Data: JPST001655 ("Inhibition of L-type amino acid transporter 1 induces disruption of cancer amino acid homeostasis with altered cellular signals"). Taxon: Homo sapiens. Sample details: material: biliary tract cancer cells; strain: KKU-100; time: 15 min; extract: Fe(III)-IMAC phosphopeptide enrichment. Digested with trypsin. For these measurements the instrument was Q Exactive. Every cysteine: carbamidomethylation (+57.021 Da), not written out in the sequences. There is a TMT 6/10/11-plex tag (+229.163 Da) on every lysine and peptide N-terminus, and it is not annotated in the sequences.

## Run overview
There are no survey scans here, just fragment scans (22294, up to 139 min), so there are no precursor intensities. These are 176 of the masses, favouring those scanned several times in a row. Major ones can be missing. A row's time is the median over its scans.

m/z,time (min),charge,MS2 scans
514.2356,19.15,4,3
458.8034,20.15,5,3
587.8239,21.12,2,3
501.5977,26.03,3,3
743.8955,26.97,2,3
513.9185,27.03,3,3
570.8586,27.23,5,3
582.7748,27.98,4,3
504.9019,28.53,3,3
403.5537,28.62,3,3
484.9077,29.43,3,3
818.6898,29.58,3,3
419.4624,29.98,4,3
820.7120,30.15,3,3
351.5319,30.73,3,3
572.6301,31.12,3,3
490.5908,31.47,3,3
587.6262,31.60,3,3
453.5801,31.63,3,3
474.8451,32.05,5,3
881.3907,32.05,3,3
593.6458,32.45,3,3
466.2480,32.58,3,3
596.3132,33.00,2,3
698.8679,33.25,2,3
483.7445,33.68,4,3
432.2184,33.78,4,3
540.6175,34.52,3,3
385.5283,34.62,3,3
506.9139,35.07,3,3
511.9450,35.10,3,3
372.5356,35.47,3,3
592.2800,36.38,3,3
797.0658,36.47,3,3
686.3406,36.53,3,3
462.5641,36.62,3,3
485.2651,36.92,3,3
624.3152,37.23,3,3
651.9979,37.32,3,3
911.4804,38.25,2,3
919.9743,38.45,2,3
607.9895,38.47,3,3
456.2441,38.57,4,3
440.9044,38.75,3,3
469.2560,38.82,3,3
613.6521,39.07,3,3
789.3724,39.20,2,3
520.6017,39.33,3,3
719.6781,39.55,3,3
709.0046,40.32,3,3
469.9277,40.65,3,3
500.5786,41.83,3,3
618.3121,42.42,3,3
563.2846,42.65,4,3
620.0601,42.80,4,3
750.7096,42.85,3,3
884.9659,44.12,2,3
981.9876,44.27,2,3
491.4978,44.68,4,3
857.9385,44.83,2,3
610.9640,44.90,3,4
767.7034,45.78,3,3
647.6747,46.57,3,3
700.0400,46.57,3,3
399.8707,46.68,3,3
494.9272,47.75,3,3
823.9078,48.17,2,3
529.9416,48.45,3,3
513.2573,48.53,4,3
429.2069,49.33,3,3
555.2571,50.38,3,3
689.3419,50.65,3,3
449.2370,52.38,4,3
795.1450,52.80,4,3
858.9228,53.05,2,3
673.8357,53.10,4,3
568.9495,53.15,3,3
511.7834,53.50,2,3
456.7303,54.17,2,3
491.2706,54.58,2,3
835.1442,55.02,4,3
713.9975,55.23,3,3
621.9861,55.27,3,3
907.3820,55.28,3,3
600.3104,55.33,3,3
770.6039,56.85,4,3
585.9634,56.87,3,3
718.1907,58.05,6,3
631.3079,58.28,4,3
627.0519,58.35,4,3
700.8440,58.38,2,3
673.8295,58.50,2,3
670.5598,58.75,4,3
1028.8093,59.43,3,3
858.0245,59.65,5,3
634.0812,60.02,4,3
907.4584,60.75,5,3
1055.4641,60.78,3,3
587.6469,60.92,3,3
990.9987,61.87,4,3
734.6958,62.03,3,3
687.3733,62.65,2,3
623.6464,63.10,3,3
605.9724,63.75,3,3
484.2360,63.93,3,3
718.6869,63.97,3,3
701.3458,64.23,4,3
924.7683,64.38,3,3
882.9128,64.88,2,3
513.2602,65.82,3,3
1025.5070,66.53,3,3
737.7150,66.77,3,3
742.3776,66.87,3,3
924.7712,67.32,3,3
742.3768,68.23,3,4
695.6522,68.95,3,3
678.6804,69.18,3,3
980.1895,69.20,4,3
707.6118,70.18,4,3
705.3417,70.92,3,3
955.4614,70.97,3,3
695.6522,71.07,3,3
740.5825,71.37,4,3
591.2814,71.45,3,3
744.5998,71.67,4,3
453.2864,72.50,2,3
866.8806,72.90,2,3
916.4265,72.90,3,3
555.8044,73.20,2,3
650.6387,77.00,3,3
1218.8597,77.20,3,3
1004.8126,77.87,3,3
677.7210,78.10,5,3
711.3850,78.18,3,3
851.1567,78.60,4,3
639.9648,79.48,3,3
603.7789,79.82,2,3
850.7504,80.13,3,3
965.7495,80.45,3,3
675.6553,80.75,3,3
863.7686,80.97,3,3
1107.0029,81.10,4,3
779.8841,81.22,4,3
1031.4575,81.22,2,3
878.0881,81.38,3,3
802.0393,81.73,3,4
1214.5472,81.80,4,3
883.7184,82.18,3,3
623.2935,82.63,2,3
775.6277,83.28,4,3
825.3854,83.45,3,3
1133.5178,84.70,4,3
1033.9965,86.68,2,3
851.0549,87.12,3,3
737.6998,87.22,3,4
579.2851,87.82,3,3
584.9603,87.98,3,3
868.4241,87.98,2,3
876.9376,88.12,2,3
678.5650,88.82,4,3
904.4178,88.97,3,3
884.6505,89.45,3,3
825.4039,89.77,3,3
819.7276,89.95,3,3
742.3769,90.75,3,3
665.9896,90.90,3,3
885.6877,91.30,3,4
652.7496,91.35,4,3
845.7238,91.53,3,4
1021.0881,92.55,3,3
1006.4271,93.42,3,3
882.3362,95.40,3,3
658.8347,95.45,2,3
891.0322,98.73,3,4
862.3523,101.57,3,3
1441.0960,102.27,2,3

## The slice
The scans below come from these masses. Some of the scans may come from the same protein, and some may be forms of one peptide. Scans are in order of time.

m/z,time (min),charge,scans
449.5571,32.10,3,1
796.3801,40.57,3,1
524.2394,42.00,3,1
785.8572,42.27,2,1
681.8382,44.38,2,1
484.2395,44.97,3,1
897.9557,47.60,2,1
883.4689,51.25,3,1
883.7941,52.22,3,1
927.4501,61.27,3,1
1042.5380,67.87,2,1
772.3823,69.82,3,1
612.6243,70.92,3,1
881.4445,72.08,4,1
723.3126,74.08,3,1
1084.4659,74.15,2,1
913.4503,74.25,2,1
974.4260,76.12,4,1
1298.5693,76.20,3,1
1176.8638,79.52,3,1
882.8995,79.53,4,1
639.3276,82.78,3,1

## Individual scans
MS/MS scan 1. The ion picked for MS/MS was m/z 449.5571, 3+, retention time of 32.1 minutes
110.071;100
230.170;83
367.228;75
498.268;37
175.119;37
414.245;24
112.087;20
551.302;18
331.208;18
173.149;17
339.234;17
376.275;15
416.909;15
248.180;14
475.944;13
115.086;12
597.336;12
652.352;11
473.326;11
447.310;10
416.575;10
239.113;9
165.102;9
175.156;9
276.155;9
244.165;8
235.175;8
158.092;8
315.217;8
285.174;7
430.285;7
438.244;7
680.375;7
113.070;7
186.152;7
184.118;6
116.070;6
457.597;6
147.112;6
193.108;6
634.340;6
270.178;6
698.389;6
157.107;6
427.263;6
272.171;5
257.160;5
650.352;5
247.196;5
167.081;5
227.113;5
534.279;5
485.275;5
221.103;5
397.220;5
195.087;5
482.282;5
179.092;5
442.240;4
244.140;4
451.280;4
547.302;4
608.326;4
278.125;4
Assignments: 175.119 y1; 331.208 y3; 367.228 b1; 184.118 b1 2+; 498.268 b2; 597.336 b3; 698.389 b4; 157.107 y1-H2O; 158.092 y1-NH3; 257.160 y2-NH3; 414.245 y4-H3PO4; 551.302 y5-H3PO4; 276.155 y5-H3PO4 2+; 652.352 y6-H3PO4; 680.375 b4-H2O; 339.234 a1; 221.103 int TH-H2O; 239.113 int TH; 110.071 immonium H; 112.087 immonium R-NH3; 230.170 cleaved tag
Peptide call: HMVTHT[Phospho]GVR
Confidence in the match: confident, 98%
Could also be: none close
Protein: Zinc finger and BTB domain-containing protein 45 (ZBTB45, Q96K62) (or a close relative)

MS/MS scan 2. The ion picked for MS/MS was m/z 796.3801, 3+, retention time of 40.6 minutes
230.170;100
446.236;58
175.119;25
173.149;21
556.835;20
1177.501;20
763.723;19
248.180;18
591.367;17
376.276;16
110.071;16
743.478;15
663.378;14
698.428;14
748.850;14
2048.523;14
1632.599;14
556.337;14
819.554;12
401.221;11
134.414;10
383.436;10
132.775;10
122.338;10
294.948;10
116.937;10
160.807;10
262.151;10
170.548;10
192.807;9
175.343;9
Assignments: -
Peptide call: no peptide assigned

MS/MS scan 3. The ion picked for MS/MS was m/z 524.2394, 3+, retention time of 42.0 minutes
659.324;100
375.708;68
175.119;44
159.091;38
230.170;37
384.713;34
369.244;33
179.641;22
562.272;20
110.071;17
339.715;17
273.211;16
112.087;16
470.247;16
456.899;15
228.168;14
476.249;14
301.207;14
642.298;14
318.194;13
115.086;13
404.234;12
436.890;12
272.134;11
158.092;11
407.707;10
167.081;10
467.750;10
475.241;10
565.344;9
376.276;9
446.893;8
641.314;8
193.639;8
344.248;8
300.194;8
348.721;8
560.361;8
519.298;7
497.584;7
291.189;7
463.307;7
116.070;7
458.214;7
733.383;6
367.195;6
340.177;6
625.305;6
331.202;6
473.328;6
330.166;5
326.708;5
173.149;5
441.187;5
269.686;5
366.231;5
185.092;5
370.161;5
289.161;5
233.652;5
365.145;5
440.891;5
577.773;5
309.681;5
Assignments: 175.119 y1; 289.161 y2; 475.241 y3; 562.272 y4; 659.324 y5; 330.166 y5 2+; 193.639 b1 2+; 158.092 y1-NH3; 272.134 y2-NH3; 458.214 y3-NH3; 641.314 y5-H2O; 642.298 y5-NH3; 233.652 b2-NH3 2+; 407.707 b5-H3PO4 2+; 112.087 immonium R-NH3; 159.091 immonium W; 230.170 cleaved tag
Peptide call: RPM[Oxidation]S[Phospho]DPSWNR
Confidence in the match: confident, 99%
Could also be: none close
Protein: GTPase-activating protein and VPS9 domain-containing protein 1 (GAPVD1, Q14C86)

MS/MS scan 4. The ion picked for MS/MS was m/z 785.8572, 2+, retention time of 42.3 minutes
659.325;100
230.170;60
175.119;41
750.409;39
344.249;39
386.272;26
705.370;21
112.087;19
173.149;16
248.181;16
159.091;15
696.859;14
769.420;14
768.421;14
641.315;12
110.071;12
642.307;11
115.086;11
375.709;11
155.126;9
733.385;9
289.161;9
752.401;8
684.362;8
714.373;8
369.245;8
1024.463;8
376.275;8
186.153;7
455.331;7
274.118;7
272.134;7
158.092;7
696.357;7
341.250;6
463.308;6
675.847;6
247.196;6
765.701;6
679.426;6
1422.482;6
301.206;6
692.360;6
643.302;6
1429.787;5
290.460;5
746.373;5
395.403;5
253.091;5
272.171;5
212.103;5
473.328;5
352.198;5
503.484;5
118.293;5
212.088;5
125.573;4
The same neutral mass as scan 3, in a different charge state and at about the same time. Recurring here: that scan's y1, y2 and y5.
Assignments: 175.119 y1; 289.161 y2; 659.325 y5; 386.272 b1; 158.092 y1-NH3; 272.134 y2-NH3; 641.315 y5-H2O; 642.307 y5-NH3; 455.331 a2; 112.087 immonium R-NH3; 159.091 immonium W; 230.170 cleaved tag
Peptide call: RPM[Oxidation]S[Phospho]DPSWNR
Confidence in the match: fairly confident, 90%
Could also be: none close
Protein: GTPase-activating protein and VPS9 domain-containing protein 1 (GAPVD1, Q14C86)

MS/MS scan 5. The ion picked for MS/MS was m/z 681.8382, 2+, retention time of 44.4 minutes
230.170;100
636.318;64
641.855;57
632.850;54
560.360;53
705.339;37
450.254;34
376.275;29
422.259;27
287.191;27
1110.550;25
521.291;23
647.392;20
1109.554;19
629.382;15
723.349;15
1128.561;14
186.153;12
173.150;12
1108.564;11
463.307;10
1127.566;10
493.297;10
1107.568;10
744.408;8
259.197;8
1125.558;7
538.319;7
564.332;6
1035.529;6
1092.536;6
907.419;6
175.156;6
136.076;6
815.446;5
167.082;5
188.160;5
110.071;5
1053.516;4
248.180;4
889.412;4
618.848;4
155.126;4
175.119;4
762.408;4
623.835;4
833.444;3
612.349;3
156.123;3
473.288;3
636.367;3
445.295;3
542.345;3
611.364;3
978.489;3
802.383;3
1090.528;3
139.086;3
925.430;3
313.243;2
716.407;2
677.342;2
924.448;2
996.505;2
Assignments: 376.275 y1; 463.307 y2; 560.360 y3; 287.191 b1; 450.254 b2; 521.291 b3; 636.318 b4; 445.295 y2-H2O; 542.345 y3-H2O; 629.382 y4-H3PO4; 744.408 y5-H3PO4; 815.446 y6-H3PO4; 705.339 b5-H3PO4; 259.197 a1; 422.259 a2; 493.297 a3; 632.850 prec-H3PO4 2+; 136.076 immonium Y; 230.170 cleaved tag
Peptide call: GYADS[Phospho]PSK
Confidence in the match: confident, 99%
Could also be: none close
Protein: Adenylyl cyclase-associated protein 1 (CAP1, Q01518)

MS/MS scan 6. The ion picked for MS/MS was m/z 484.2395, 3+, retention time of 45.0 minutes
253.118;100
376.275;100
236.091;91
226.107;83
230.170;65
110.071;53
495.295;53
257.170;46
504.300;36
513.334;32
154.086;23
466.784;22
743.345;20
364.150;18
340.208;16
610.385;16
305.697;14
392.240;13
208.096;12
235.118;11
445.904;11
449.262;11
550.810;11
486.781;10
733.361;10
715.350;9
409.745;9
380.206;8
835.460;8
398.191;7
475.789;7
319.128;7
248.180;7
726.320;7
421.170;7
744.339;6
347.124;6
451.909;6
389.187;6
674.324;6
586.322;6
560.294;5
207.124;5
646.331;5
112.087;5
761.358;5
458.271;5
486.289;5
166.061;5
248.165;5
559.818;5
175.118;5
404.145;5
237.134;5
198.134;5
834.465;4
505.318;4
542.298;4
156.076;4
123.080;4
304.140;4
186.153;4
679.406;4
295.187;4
Assignments: -
Peptide call: no reliable match

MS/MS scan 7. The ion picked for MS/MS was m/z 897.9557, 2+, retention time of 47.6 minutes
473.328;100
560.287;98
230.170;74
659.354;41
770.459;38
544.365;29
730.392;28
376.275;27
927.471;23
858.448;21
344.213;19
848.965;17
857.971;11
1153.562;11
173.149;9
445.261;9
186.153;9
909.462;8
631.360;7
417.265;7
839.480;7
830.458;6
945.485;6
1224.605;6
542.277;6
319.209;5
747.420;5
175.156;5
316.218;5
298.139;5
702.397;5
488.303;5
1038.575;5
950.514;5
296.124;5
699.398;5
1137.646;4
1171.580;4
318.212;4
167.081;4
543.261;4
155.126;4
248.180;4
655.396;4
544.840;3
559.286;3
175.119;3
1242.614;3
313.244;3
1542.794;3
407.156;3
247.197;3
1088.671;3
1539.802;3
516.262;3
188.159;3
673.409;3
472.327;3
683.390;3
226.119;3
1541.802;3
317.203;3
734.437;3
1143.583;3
Assignments: 376.275 y1; 473.328 y2; 544.365 y3; 673.409 y4; 770.459 y5; 344.213 b1; 445.261 b2; 560.287 b3; 659.354 b4; 730.392 b5; 858.448 b6; 655.396 y4-H2O; 839.480 y6-H3PO4; 1038.575 y8-H3PO4; 1137.646 y9-H3PO4; 542.277 b3-H2O; 543.261 b3-NH3; 927.471 b7-H3PO4; 1153.562 b9-H3PO4; 1224.605 b10-H3PO4; 316.218 a1; 417.265 a2; 631.360 a4; 702.397 a5; 830.458 a6; 848.965 prec-H3PO4 2+; 298.139 int PEA; 230.170 cleaved tag
Peptide call: NTDVAQS[Phospho]PEAPK
Confidence in the match: confident, 99%
Could also be: none close
Protein: Ribosome-binding protein 1 (RRBP1, Q9P2E9)

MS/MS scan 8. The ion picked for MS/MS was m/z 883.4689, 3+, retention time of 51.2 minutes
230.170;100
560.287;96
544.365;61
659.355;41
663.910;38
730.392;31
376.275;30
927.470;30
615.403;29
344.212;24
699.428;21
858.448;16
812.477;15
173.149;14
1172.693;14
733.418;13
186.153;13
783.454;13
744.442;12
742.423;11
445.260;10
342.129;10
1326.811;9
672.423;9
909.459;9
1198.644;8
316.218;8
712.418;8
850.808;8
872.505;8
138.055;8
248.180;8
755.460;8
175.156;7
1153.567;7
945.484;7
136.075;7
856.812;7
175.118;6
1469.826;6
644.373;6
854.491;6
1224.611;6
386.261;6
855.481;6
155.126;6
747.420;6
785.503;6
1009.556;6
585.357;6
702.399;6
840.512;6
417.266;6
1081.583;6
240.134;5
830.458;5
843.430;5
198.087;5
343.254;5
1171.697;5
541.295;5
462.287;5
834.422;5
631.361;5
Compared with scan 7, the neutral mass is about 853.49 Da heavier. Shared peaks include that scan's b1, b2, b3, b4, b5, b6 and y1. Shifted by that mass: that scan's y2 to 1326.811 (y8 here).
Assignments: 376.275 y1; 544.365 y3; 615.403 y4; 744.442 y5; 872.505 y6; 1326.811 y8; 663.910 y8 2+; 699.428 y9 2+; 812.477 y11 2+; 344.212 b1; 445.260 b2; 560.287 b3; 659.355 b4; 730.392 b5; 858.448 b6; 854.491 y6-H2O; 855.481 y6-NH3; 927.470 b7-H3PO4; 1153.567 b9-H3PO4; 1224.611 b10-H3PO4; 316.218 a1; 417.266 a2; 631.361 a4; 702.399 a5; 830.458 a6; 850.808 prec-H3PO4 3+; 240.134 int APA; 712.418 int PKQE; 783.454 int PKQEA; 230.170 cleaved tag
Peptide call: NTDVAQS[Phospho]PEAPKQEAPAK
Confidence in the match: confident, 99%
Could also be: none close
Protein: Ribosome-binding protein 1 (RRBP1, Q9P2E9)

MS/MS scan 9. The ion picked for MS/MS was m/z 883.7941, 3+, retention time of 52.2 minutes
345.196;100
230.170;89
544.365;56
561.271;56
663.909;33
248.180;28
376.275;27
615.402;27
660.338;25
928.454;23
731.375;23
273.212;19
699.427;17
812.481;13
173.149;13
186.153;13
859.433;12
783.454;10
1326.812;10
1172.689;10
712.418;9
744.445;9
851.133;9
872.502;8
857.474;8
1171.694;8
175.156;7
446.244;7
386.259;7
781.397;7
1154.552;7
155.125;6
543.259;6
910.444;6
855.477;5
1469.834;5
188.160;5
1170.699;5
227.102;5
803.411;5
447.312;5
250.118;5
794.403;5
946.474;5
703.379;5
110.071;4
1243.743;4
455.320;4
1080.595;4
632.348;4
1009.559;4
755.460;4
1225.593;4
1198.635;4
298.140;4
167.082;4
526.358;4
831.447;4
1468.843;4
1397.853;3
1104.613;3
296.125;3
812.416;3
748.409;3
Against scan 8, the neutral mass is about 0.98 Da heavier. Recurring here: that scan's y3, y4, y5, y6, y8, y8 2+, y9 2+ and y11 2+. Shifted by that mass: scan 8's b1 to 345.196.
Assignments: 376.275 y1; 447.312 y2; 544.365 y3; 615.402 y4; 744.445 y5; 872.502 y6; 1326.812 y8; 663.909 y8 2+; 1397.853 y9; 699.427 y9 2+; 812.481 y11 2+; 345.196 b1; 526.358 y3-H2O; 855.477 y6-NH3; 543.259 b3-H3PO4; 928.454 b7-H3PO4; 1154.552 b9-H3PO4; 1225.593 b10-H3PO4; 851.133 prec-H3PO4 3+; 227.102 int PE; 298.140 int PEA; 455.320 int PK; 712.418 int PKQE; 783.454 int PKQEA; 230.170 cleaved tag
Peptide call: N[Deamidated]T[Phospho]DVAQSPEAPKQEAPAK
Confidence in the match: fairly confident, 90%
Could also be: none close
Protein: Ribosome-binding protein 1 (RRBP1, Q9P2E9)

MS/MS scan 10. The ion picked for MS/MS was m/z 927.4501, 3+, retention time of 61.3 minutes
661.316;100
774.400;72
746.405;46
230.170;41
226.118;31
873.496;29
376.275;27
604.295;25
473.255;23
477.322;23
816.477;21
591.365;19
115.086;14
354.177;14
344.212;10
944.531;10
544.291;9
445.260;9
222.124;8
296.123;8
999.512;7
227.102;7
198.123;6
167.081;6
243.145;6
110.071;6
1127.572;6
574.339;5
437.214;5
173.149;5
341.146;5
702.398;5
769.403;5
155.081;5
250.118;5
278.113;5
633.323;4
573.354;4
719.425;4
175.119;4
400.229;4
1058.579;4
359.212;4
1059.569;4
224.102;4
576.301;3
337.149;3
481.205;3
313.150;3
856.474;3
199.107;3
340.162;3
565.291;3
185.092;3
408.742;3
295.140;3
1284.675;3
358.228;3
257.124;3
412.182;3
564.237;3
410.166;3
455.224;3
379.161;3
Assignments: 376.275 y1; 477.322 y2; 591.365 y3; 719.425 y4; 816.477 y5; 408.742 y5 2+; 873.496 y6; 944.531 y7; 1058.579 y8; 1284.675 y10; 344.212 b1; 473.255 b2; 604.295 b3; 661.316 b4; 774.400 b5; 999.512 b7; 1127.572 b8; 573.354 y3-H2O; 574.339 y3-NH3; 702.398 y4-NH3; 400.229 y5-NH3 2+; 856.474 y6-NH3; 445.260 a2; 576.301 a3; 633.323 a4; 746.405 a5; 155.081 int GP; 198.123 int PQ-CO; 199.107 int PE-CO; 226.118 int PQ; 227.102 int PE; 257.124 int QQ; 340.162 int PQN; 341.146 int PEN; 354.177 int PQQ; 412.182 int PENA; 455.224 int PQQT; 230.170 cleaved tag
Peptide call: NEMGIPQQTTS[Phospho]PENAGPQNTK
Confidence in the match: leaning, 75%
Could also be: NEMGIPQQTT[Phospho]SPENAGPQNTK [doubtful, 15%]; NEMGIPQQT[Phospho]TSPENAGPQNTK [doubtful, 10%]
Protein: Disks large-associated protein 5 (DLGAP5, Q15398)

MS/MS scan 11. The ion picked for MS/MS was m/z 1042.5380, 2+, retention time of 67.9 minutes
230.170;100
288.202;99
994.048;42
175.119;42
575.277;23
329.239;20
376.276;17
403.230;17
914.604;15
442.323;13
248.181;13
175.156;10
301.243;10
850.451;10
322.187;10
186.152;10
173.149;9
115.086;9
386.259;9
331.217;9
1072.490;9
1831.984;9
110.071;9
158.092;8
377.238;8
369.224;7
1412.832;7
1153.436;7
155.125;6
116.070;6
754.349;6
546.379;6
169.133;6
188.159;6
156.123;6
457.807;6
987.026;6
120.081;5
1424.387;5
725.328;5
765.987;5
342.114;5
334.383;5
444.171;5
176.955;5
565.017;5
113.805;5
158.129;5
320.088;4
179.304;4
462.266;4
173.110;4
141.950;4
Assignments: 175.119 y1; 288.202 y2; 403.230 y3; 575.277 y5; 329.239 b1; 442.323 b2; 914.604 b4; 158.092 y1-NH3; 1072.490 y10-H3PO4; 1153.436 y10-NH3; 301.243 a1; 230.170 cleaved tag
Peptide call: VIKDEALS[Phospho]DGDDLR
Confidence in the match: confident, 99%
Could also be: none close
Protein: DNA repair protein complementing XP-C cells (XPC, Q01831)

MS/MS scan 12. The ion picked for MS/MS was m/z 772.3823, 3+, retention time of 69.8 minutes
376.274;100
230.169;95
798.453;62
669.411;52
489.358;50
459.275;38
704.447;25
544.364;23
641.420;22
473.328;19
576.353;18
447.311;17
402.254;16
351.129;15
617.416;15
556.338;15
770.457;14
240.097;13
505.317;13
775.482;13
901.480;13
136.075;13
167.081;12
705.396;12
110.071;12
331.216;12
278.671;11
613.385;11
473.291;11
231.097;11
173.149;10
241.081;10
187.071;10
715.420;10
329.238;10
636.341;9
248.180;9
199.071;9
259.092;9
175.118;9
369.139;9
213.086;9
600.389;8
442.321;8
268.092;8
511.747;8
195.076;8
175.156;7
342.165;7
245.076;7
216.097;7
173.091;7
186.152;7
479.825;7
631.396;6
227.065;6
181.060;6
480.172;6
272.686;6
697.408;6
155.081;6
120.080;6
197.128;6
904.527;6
Assignments: 376.274 y1; 489.358 y2; 617.416 y3; 704.447 y4; 775.482 y5; 904.527 y6; 331.216 b1; 402.254 b2; 459.275 b3; 669.411 b5; 798.453 b6; 600.389 y3-NH3; 641.420 a5; 770.457 a6; 155.081 int GP; 213.086 int ET-H2O; 216.097 int SQ; 231.097 int ET; 241.081 int EE-H2O; 259.092 int EE; 230.169 cleaved tag
Peptide call: TAGPLESS[Phospho]ETEEASQLK
Confidence in the match: tentative, 50%
Could also be: TAGPLES[Phospho]SETEEASQLK [doubtful, 30%]; TAGPLESSET[Phospho]EEASQLK [doubtful, 20%]
Protein: Ribosome-binding protein 1 (RRBP1, Q9P2E9)

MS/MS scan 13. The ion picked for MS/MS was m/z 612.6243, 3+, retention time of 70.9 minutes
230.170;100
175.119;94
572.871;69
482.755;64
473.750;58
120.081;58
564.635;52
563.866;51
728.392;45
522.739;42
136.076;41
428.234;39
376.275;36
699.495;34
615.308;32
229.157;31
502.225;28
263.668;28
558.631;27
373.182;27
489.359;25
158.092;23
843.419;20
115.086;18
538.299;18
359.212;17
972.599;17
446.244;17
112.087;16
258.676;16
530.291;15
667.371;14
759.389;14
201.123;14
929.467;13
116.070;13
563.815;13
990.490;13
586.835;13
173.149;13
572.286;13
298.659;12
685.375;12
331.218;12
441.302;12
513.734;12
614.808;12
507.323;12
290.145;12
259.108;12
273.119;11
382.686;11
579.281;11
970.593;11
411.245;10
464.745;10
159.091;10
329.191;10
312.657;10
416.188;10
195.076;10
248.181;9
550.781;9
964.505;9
Assignments: 175.119 y1; 290.145 y2; 229.157 b2 2+; 312.657 b3 2+; 522.739 b7 2+; 579.281 b8 2+; 158.092 y1-NH3; 273.119 y2-NH3; 373.182 y3-CH4SO; 502.225 y4-CH4SO; 615.308 y5-CH4SO; 728.392 y6-CH4SO; 843.419 y7-CH4SO; 990.490 y8-CH4SO; 263.668 b3-H3PO4 2+; 382.686 b5-H2O 2+; 473.750 b7-H3PO4 2+; 513.734 b7-H2O 2+; 530.291 b8-H3PO4 2+; 586.835 b9-H3PO4 2+; 112.087 immonium R-NH3; 120.081 immonium F; 230.170 cleaved tag
Peptide call: ARS[Phospho]GTFDLLEM[Oxidation]DR
Confidence in the match: fairly confident, 95%
Could also be: none close
Protein: 4'-phosphopantetheine phosphatase (PANK4, Q9NVE7)

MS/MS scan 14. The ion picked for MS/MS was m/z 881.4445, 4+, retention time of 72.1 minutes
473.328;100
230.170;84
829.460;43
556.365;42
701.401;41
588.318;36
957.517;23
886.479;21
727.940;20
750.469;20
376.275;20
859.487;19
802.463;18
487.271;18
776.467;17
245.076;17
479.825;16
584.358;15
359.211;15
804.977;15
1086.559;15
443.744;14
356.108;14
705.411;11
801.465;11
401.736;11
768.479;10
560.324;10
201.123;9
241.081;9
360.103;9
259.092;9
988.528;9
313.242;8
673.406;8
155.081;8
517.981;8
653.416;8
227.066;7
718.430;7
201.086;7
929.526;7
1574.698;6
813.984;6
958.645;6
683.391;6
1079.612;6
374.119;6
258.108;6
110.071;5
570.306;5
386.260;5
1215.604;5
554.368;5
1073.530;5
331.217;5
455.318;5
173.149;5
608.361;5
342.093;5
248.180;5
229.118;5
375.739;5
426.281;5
Assignments: 376.275 y1; 473.328 y2; 359.211 b1; 487.271 b2; 588.318 b3; 701.401 b4; 829.460 b5; 886.479 b6; 957.517 b7; 1086.559 b8; 1215.604 b9; 1574.698 b12; 455.318 y2-H2O; 556.365 y3-H3PO4; 653.416 y4-H3PO4; 750.469 y5-H3PO4; 375.739 y5-H3PO4 2+; 554.368 y6-H3PO4 2+; 727.940 y9-H3PO4 2+; 776.467 y10-H3PO4 2+; 804.977 y11-H3PO4 2+; 570.306 b3-H2O; 683.391 b4-H2O; 331.217 a1; 560.324 a3; 673.406 a4; 801.465 a5; 929.526 a7; 155.081 int GP; 201.086 int AE; 201.123 int DL-CO; 227.066 int ED-H2O; 229.118 int DL; 241.081 int EE-H2O; 245.076 int ED; 258.108 int GAE; 259.092 int EE; 342.093 int DED-H2O; 356.108 int EED-H2O; 360.103 int DED; 374.119 int EED; 608.361 int SYK; 705.411 int PSYK; 802.463 int PPSYK; 230.170 cleaved tag
Peptide call: EQTLQGAEEDEDLEGPPSYKPPT[Phospho]PK
Confidence in the match: confident, 99%
Could also be: none close
Protein: Nectin-2 (NECTIN2, Q92692)

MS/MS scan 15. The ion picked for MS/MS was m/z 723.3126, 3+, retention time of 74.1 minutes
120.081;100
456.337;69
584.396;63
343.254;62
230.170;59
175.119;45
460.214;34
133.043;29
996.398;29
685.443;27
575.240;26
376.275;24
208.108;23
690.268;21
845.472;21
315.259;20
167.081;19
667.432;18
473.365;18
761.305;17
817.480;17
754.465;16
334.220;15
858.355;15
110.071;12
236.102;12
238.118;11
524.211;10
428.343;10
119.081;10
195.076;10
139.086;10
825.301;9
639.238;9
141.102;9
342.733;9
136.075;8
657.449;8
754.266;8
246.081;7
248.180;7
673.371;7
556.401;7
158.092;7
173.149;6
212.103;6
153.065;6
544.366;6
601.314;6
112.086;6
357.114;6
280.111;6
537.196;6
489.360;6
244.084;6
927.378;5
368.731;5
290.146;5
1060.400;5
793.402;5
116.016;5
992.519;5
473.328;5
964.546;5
Assignments: 175.119 y1; 290.146 y2; 524.211 y4; 639.238 y5; 754.266 y6; 825.301 y7; 343.254 b1; 456.337 b2; 584.396 b3; 685.443 b4; 845.472 b5; 158.092 y1-NH3; 460.214 y4-CH4SO; 575.240 y5-CH4SO; 690.268 y6-CH4SO; 761.305 y7-CH4SO; 858.355 y8-CH4SO; 667.432 b4-H2O; 315.259 a1; 428.343 a2; 556.401 a3; 657.449 a4; 817.480 a5; 112.086 immonium R-NH3; 120.081 immonium F; 133.043 immonium C(cam); 230.170 cleaved tag
Peptide call: LLQTCFSS[Phospho]PADDSM[Oxidation]DR
Confidence in the match: leaning, 80%
Could also be: LLQTCFS[Phospho]SPADDSM[Oxidation]DR [doubtful, 20%]
Protein: Hsp70-binding protein 1 (HSPBP1, Q9NZL4)

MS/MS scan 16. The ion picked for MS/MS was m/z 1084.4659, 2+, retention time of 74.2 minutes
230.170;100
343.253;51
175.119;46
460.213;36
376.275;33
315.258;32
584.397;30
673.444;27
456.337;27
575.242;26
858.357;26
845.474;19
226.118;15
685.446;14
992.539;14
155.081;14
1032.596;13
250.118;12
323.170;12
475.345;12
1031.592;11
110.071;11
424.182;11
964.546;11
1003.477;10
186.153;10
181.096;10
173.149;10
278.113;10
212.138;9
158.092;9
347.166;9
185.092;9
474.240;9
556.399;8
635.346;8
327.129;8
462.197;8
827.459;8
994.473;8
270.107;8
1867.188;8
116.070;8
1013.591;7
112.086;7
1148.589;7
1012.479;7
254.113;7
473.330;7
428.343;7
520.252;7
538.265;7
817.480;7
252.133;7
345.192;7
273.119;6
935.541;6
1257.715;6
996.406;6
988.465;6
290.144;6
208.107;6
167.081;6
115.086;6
Assignments: 175.119 y1; 290.144 y2; 343.253 b1; 456.337 b2; 584.397 b3; 685.446 b4; 845.474 b5; 992.539 b6; 158.092 y1-NH3; 273.119 y2-NH3; 460.213 y4-CH4SO; 575.242 y5-CH4SO; 858.357 y8-CH4SO; 827.459 b5-H2O; 1148.589 b8-H3PO4; 315.258 a1; 428.343 a2; 556.399 a3; 817.480 a5; 964.546 a6; 112.086 immonium R-NH3; 230.170 cleaved tag
Peptide call: LLQTCFSS[Phospho]PADDSM[Oxidation]DR
Confidence in the match: leaning, 70%
Could also be: LLQTCFS[Phospho]SPADDSM[Oxidation]DR [doubtful, 20%]; LLQTCFSSPADDS[Phospho]M[Oxidation]DR [doubtful, 10%]
Protein: Hsp70-binding protein 1 (HSPBP1, Q9NZL4)

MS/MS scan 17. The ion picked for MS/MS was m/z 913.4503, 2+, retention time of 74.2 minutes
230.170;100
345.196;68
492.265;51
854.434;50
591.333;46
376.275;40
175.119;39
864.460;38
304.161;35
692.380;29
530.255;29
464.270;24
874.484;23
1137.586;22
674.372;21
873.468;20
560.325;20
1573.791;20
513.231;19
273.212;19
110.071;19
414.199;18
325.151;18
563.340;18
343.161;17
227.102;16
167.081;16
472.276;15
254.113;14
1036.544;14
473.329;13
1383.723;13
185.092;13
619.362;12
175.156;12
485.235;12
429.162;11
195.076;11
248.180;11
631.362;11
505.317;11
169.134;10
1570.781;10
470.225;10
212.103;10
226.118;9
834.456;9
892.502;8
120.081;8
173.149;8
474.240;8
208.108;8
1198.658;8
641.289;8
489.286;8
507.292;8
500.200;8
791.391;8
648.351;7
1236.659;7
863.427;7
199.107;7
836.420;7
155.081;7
Assignments: 175.119 y1; 304.161 y2; 530.255 y4; 854.434 y7; 345.196 b1; 492.265 b2; 591.333 b3; 692.380 b4; 513.231 y4-NH3; 641.289 y5-NH3; 836.420 y7-H2O; 1036.544 y9-H3PO4; 1137.586 y10-H3PO4; 1236.659 y11-H3PO4; 1383.723 y12-H3PO4; 674.372 b4-H2O; 874.484 b6-H3PO4; 1198.658 b9-H3PO4; 464.270 a2; 563.340 a3; 864.460 prec-H3PO4 2+; 199.107 int PE-CO; 226.118 int QP; 227.102 int PE; 120.081 immonium F; 230.170 cleaved tag
Peptide call: DFVTIS[Phospho]PVQPEER
Confidence in the match: confident, 99%
Could also be: none close
Protein: ATP-dependent DNA helicase PIF1 (PIF1, Q9H611)

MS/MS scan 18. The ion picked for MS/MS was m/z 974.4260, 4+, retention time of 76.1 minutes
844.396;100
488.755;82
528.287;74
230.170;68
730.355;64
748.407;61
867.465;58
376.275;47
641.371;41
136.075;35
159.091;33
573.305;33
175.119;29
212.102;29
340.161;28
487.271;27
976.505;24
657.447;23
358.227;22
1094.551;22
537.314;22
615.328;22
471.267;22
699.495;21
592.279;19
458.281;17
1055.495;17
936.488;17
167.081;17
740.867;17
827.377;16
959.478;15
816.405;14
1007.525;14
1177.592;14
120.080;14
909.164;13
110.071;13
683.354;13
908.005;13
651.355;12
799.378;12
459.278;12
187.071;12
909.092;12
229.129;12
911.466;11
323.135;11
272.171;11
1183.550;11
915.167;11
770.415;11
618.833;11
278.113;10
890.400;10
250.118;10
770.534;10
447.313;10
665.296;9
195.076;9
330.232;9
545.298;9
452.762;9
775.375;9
Assignments: 175.119 y1; 471.267 y4; 528.287 y5; 641.371 y6; 770.415 y7; 867.465 y8; 358.227 b2; 487.271 b3; 615.328 b4; 730.355 b5; 844.396 b6; 1055.495 b8; 1183.550 b9; 936.488 y9-H3PO4; 1007.525 y10-H3PO4; 1094.551 y11-H3PO4; 827.377 b6-NH3; 330.232 a2; 459.278 a3; 816.405 a6; 187.071 int GE; 212.102 int NP; 250.118 int NY-CO; 278.113 int NY; 340.161 int PNQ; 136.075 immonium Y; 159.091 immonium W; 230.170 cleaved tag
Peptide call: GAEQDNPNQYSWGENYAGSSGLM[Oxidation]SAS[Phospho]PELGPAQR selected as M+1
Confidence in the match: fairly confident, 90%
Could also be: none close
Protein: 4'-phosphopantetheine phosphatase (PANK4, Q9NVE7)

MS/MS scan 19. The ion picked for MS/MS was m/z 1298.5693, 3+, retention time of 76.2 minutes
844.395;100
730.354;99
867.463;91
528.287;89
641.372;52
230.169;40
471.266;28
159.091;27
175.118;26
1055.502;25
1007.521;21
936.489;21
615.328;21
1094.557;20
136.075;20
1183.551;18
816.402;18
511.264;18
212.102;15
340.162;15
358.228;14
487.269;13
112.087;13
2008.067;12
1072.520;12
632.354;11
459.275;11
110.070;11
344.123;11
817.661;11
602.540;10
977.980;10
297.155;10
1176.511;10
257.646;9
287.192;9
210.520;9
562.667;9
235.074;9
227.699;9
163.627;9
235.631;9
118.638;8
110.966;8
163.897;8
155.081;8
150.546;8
Assignments: 175.118 y1; 471.266 y4; 528.287 y5; 641.372 y6; 867.463 y8; 287.192 b1; 358.228 b2; 487.269 b3; 615.328 b4; 730.354 b5; 844.395 b6; 1055.502 b8; 1183.551 b9; 511.264 y5-NH3; 936.489 y9-H3PO4; 1007.521 y10-H3PO4; 1094.557 y11-H3PO4; 459.275 a3; 816.402 a6; 155.081 int GP; 212.102 int NP; 235.074 int M[Oxidation]S; 297.155 int PAQ; 340.162 int PNQ; 112.087 immonium R-NH3; 136.075 immonium Y; 159.091 immonium W; 230.169 cleaved tag
Peptide call: GAEQDNPNQYSWGENYAGSSGLM[Oxidation]SAS[Phospho]PELGPAQR
Confidence in the match: fairly confident, 90%
Could also be: none close
Protein: 4'-phosphopantetheine phosphatase (PANK4, Q9NVE7)

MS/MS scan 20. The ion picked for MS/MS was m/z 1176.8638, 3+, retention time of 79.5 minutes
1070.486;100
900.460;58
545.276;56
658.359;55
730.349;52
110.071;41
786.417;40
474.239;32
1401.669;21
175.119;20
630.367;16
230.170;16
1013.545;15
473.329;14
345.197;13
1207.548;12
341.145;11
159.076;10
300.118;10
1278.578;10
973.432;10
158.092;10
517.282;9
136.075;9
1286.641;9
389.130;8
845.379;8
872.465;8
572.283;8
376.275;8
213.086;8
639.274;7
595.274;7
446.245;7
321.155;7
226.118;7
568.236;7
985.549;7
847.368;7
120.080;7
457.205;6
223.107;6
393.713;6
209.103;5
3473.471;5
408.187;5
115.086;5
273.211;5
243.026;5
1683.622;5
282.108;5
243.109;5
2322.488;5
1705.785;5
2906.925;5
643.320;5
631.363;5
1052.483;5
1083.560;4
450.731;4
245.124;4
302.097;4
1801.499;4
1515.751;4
Assignments: 175.119 y1; 572.283 y4; 643.320 y5; 730.349 y6; 845.379 y7; 973.432 y8; 1070.486 y9; 1207.548 y10; 1278.578 y11; 345.197 b1; 474.239 b2; 545.276 b3; 658.359 b4; 786.417 b5; 900.460 b6; 1013.545 b7; 1286.641 b10; 1401.669 b11; 158.092 y1-NH3; 321.155 y2-NH3; 408.187 y3-NH3; 1052.483 y9-H2O; 595.274 y10-H2O 2+; 1083.560 b8-NH3; 446.245 a2; 517.282 a3; 630.367 a4; 872.465 a6; 985.549 a7; 159.076 int SA; 209.103 int AH; 213.086 int PD; 226.118 int PQ; 243.109 int QN; 302.097 int ADD; 341.145 int PQD; 389.130 int SADD; 110.071 immonium H; 120.080 immonium F; 136.075 immonium Y; 230.170 cleaved tag
Peptide call: DEALQNISADDLPDS[Phospho]ASQAAHPQDSAFSYR
Confidence in the match: tentative, 50%
Could also be: DEALQNISADDLPDSAS[Phospho]QAAHPQDSAFSYR [tentative, 45%]
Protein: GTPase-activating protein and VPS9 domain-containing protein 1 (GAPVD1, Q14C86)

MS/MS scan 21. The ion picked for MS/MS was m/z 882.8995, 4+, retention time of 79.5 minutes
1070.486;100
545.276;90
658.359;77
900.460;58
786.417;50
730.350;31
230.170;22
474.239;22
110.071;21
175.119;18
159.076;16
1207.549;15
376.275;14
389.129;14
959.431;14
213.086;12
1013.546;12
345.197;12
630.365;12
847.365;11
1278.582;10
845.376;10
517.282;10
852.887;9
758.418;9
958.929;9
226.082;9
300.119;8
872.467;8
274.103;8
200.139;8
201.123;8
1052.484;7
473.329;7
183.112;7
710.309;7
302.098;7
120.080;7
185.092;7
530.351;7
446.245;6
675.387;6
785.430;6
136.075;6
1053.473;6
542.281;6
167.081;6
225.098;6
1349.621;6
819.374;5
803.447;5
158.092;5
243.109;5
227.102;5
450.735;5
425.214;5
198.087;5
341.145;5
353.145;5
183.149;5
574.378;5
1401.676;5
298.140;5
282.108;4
Assignments: 175.119 y1; 425.214 y3; 730.350 y6; 845.376 y7; 1070.486 y9; 1207.549 y10; 1278.582 y11; 1349.621 y12; 345.197 b1; 474.239 b2; 545.276 b3; 658.359 b4; 786.417 b5; 900.460 b6; 1013.546 b7; 1401.676 b11; 158.092 y1-NH3; 1052.484 y9-H2O; 852.887 y16-H3PO4 2+; 958.929 y18-H3PO4 2+; 446.245 a2; 517.282 a3; 630.365 a4; 758.418 a5; 872.467 a6; 159.076 int SA; 183.112 int IS-H2O; 185.092 int PD-CO; 201.123 int IS; 213.086 int PD; 243.109 int QN; 274.103 int SAD; 302.098 int ADD; 341.145 int PQD; 389.129 int SADD; 110.071 immonium H; 120.080 immonium F; 136.075 immonium Y; 230.170 cleaved tag; 959.431 y18-H3PO4 2+ M+1
Peptide call: DEALQNISADDLPDS[Phospho]ASQAAHPQDSAFSYR
Confidence in the match: tentative, 50%
Could also be: DEALQNISADDLPDSAS[Phospho]QAAHPQDSAFSYR [tentative, 45%]
Protein: GTPase-activating protein and VPS9 domain-containing protein 1 (GAPVD1, Q14C86)

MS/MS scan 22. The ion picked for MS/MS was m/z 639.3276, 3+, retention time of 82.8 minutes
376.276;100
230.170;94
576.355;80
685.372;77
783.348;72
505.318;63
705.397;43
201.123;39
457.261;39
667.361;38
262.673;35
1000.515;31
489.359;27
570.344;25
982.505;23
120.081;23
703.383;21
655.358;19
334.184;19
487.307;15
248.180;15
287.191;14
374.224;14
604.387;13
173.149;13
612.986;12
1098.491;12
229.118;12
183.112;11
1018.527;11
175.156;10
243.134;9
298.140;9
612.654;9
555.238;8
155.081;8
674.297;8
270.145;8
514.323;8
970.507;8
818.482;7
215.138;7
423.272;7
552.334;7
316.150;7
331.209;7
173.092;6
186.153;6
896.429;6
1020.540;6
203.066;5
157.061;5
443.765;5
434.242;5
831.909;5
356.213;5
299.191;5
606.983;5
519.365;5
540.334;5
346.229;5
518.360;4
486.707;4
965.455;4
Assignments: 376.276 y1; 505.318 y2; 576.355 y3; 705.397 y4; 818.482 y5; 1020.540 y7; 287.191 b1; 374.224 b2; 555.238 b3; 783.348 b5; 896.429 b6; 1098.491 b8; 487.307 y2-H2O; 356.213 b2-H2O; 457.261 b3-H3PO4; 570.344 b4-H3PO4; 685.372 b5-H3PO4; 965.455 b7-H2O; 1000.515 b8-H3PO4; 346.229 a2; 183.112 int LS-H2O; 201.123 int LS; 203.066 int SD; 215.138 int LE-CO; 229.118 int LD; 243.134 int LE; 298.140 int DLS-H2O; 316.150 int DLS; 230.170 cleaved tag
Peptide call: GST[Phospho]LDLSDLEAEK
Confidence in the match: fairly confident, 90%
Could also be: GS[Phospho]TLDLSDLEAEK [doubtful, 10%]
Protein: Stearoyl-CoA desaturase (SCD, O00767)

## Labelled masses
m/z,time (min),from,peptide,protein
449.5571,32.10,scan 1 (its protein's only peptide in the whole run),HMVTHT[Phospho]GVR,ZBTB45 (or a close relative) (rests on one peptide)
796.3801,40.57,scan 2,no label,-
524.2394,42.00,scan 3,RPM[Oxidation]S[Phospho]DPSWNR,GAPVD1
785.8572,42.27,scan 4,RPM[Oxidation]S[Phospho]DPSWNR,GAPVD1
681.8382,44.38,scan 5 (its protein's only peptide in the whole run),GYADS[Phospho]PSK,CAP1 (rests on one peptide)
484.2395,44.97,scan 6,no label,-
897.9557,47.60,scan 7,NTDVAQS[Phospho]PEAPK,RRBP1
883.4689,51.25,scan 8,NTDVAQS[Phospho]PEAPKQEAPAK,RRBP1
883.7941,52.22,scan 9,N[Deamidated]T[Phospho]DVAQSPEAPKQEAPAK,RRBP1
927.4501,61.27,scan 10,NEMGIPQQTTS[Phospho]PENAGPQNTK (site uncertain),DLGAP5
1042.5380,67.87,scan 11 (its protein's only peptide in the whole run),VIKDEALS[Phospho]DGDDLR,XPC (rests on one peptide)
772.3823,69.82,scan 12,TAGPLESS[Phospho]ETEEASQLK (site uncertain),RRBP1
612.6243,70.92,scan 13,ARS[Phospho]GTFDLLEM[Oxidation]DR,PANK4
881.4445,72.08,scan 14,EQTLQGAEEDEDLEGPPSYKPPT[Phospho]PK,NECTIN2
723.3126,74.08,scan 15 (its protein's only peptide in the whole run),LLQTCFSS[Phospho]PADDSM[Oxidation]DR (site uncertain),HSPBP1 (rests on one peptide)
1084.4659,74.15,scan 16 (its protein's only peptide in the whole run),LLQTCFSS[Phospho]PADDSM[Oxidation]DR (site uncertain),HSPBP1 (rests on one peptide)
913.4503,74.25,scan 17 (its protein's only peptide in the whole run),DFVTIS[Phospho]PVQPEER,PIF1 (rests on one peptide)
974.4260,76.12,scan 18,GAEQDNPNQYSWGENYAGSSGLM[Oxidation]SAS[Phospho]PELGPAQR selected as M+1,PANK4
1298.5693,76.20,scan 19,GAEQDNPNQYSWGENYAGSSGLM[Oxidation]SAS[Phospho]PELGPAQR,PANK4
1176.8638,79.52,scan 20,DEALQNISADDLPDS[Phospho]ASQAAHPQDSAFSYR (site uncertain),GAPVD1
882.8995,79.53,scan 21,DEALQNISADDLPDS[Phospho]ASQAAHPQDSAFSYR (site uncertain),GAPVD1
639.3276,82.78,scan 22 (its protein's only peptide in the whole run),GST[Phospho]LDLSDLEAEK (site uncertain),SCD (rests on one peptide)

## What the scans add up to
- Scans 3, 4, 20 and 21: 2 peptides of GTPase-activating protein and VPS9 domain-containing protein 1 (GAPVD1, Q14C86). These scans cover residues 911-920 and 1089-1118 of its 1478 residues.
- Scans 7, 8, 9 and 12: 3 peptides of Ribosome-binding protein 1 (RRBP1, Q9P2E9). These scans cover residues 609-626 and 1334-1350 of its 1410 residues.
- Scans 13, 18 and 19: 2 peptides of 4'-phosphopantetheine phosphatase (PANK4, Q9NVE7). These scans cover residues 368-414 of its 773 residues.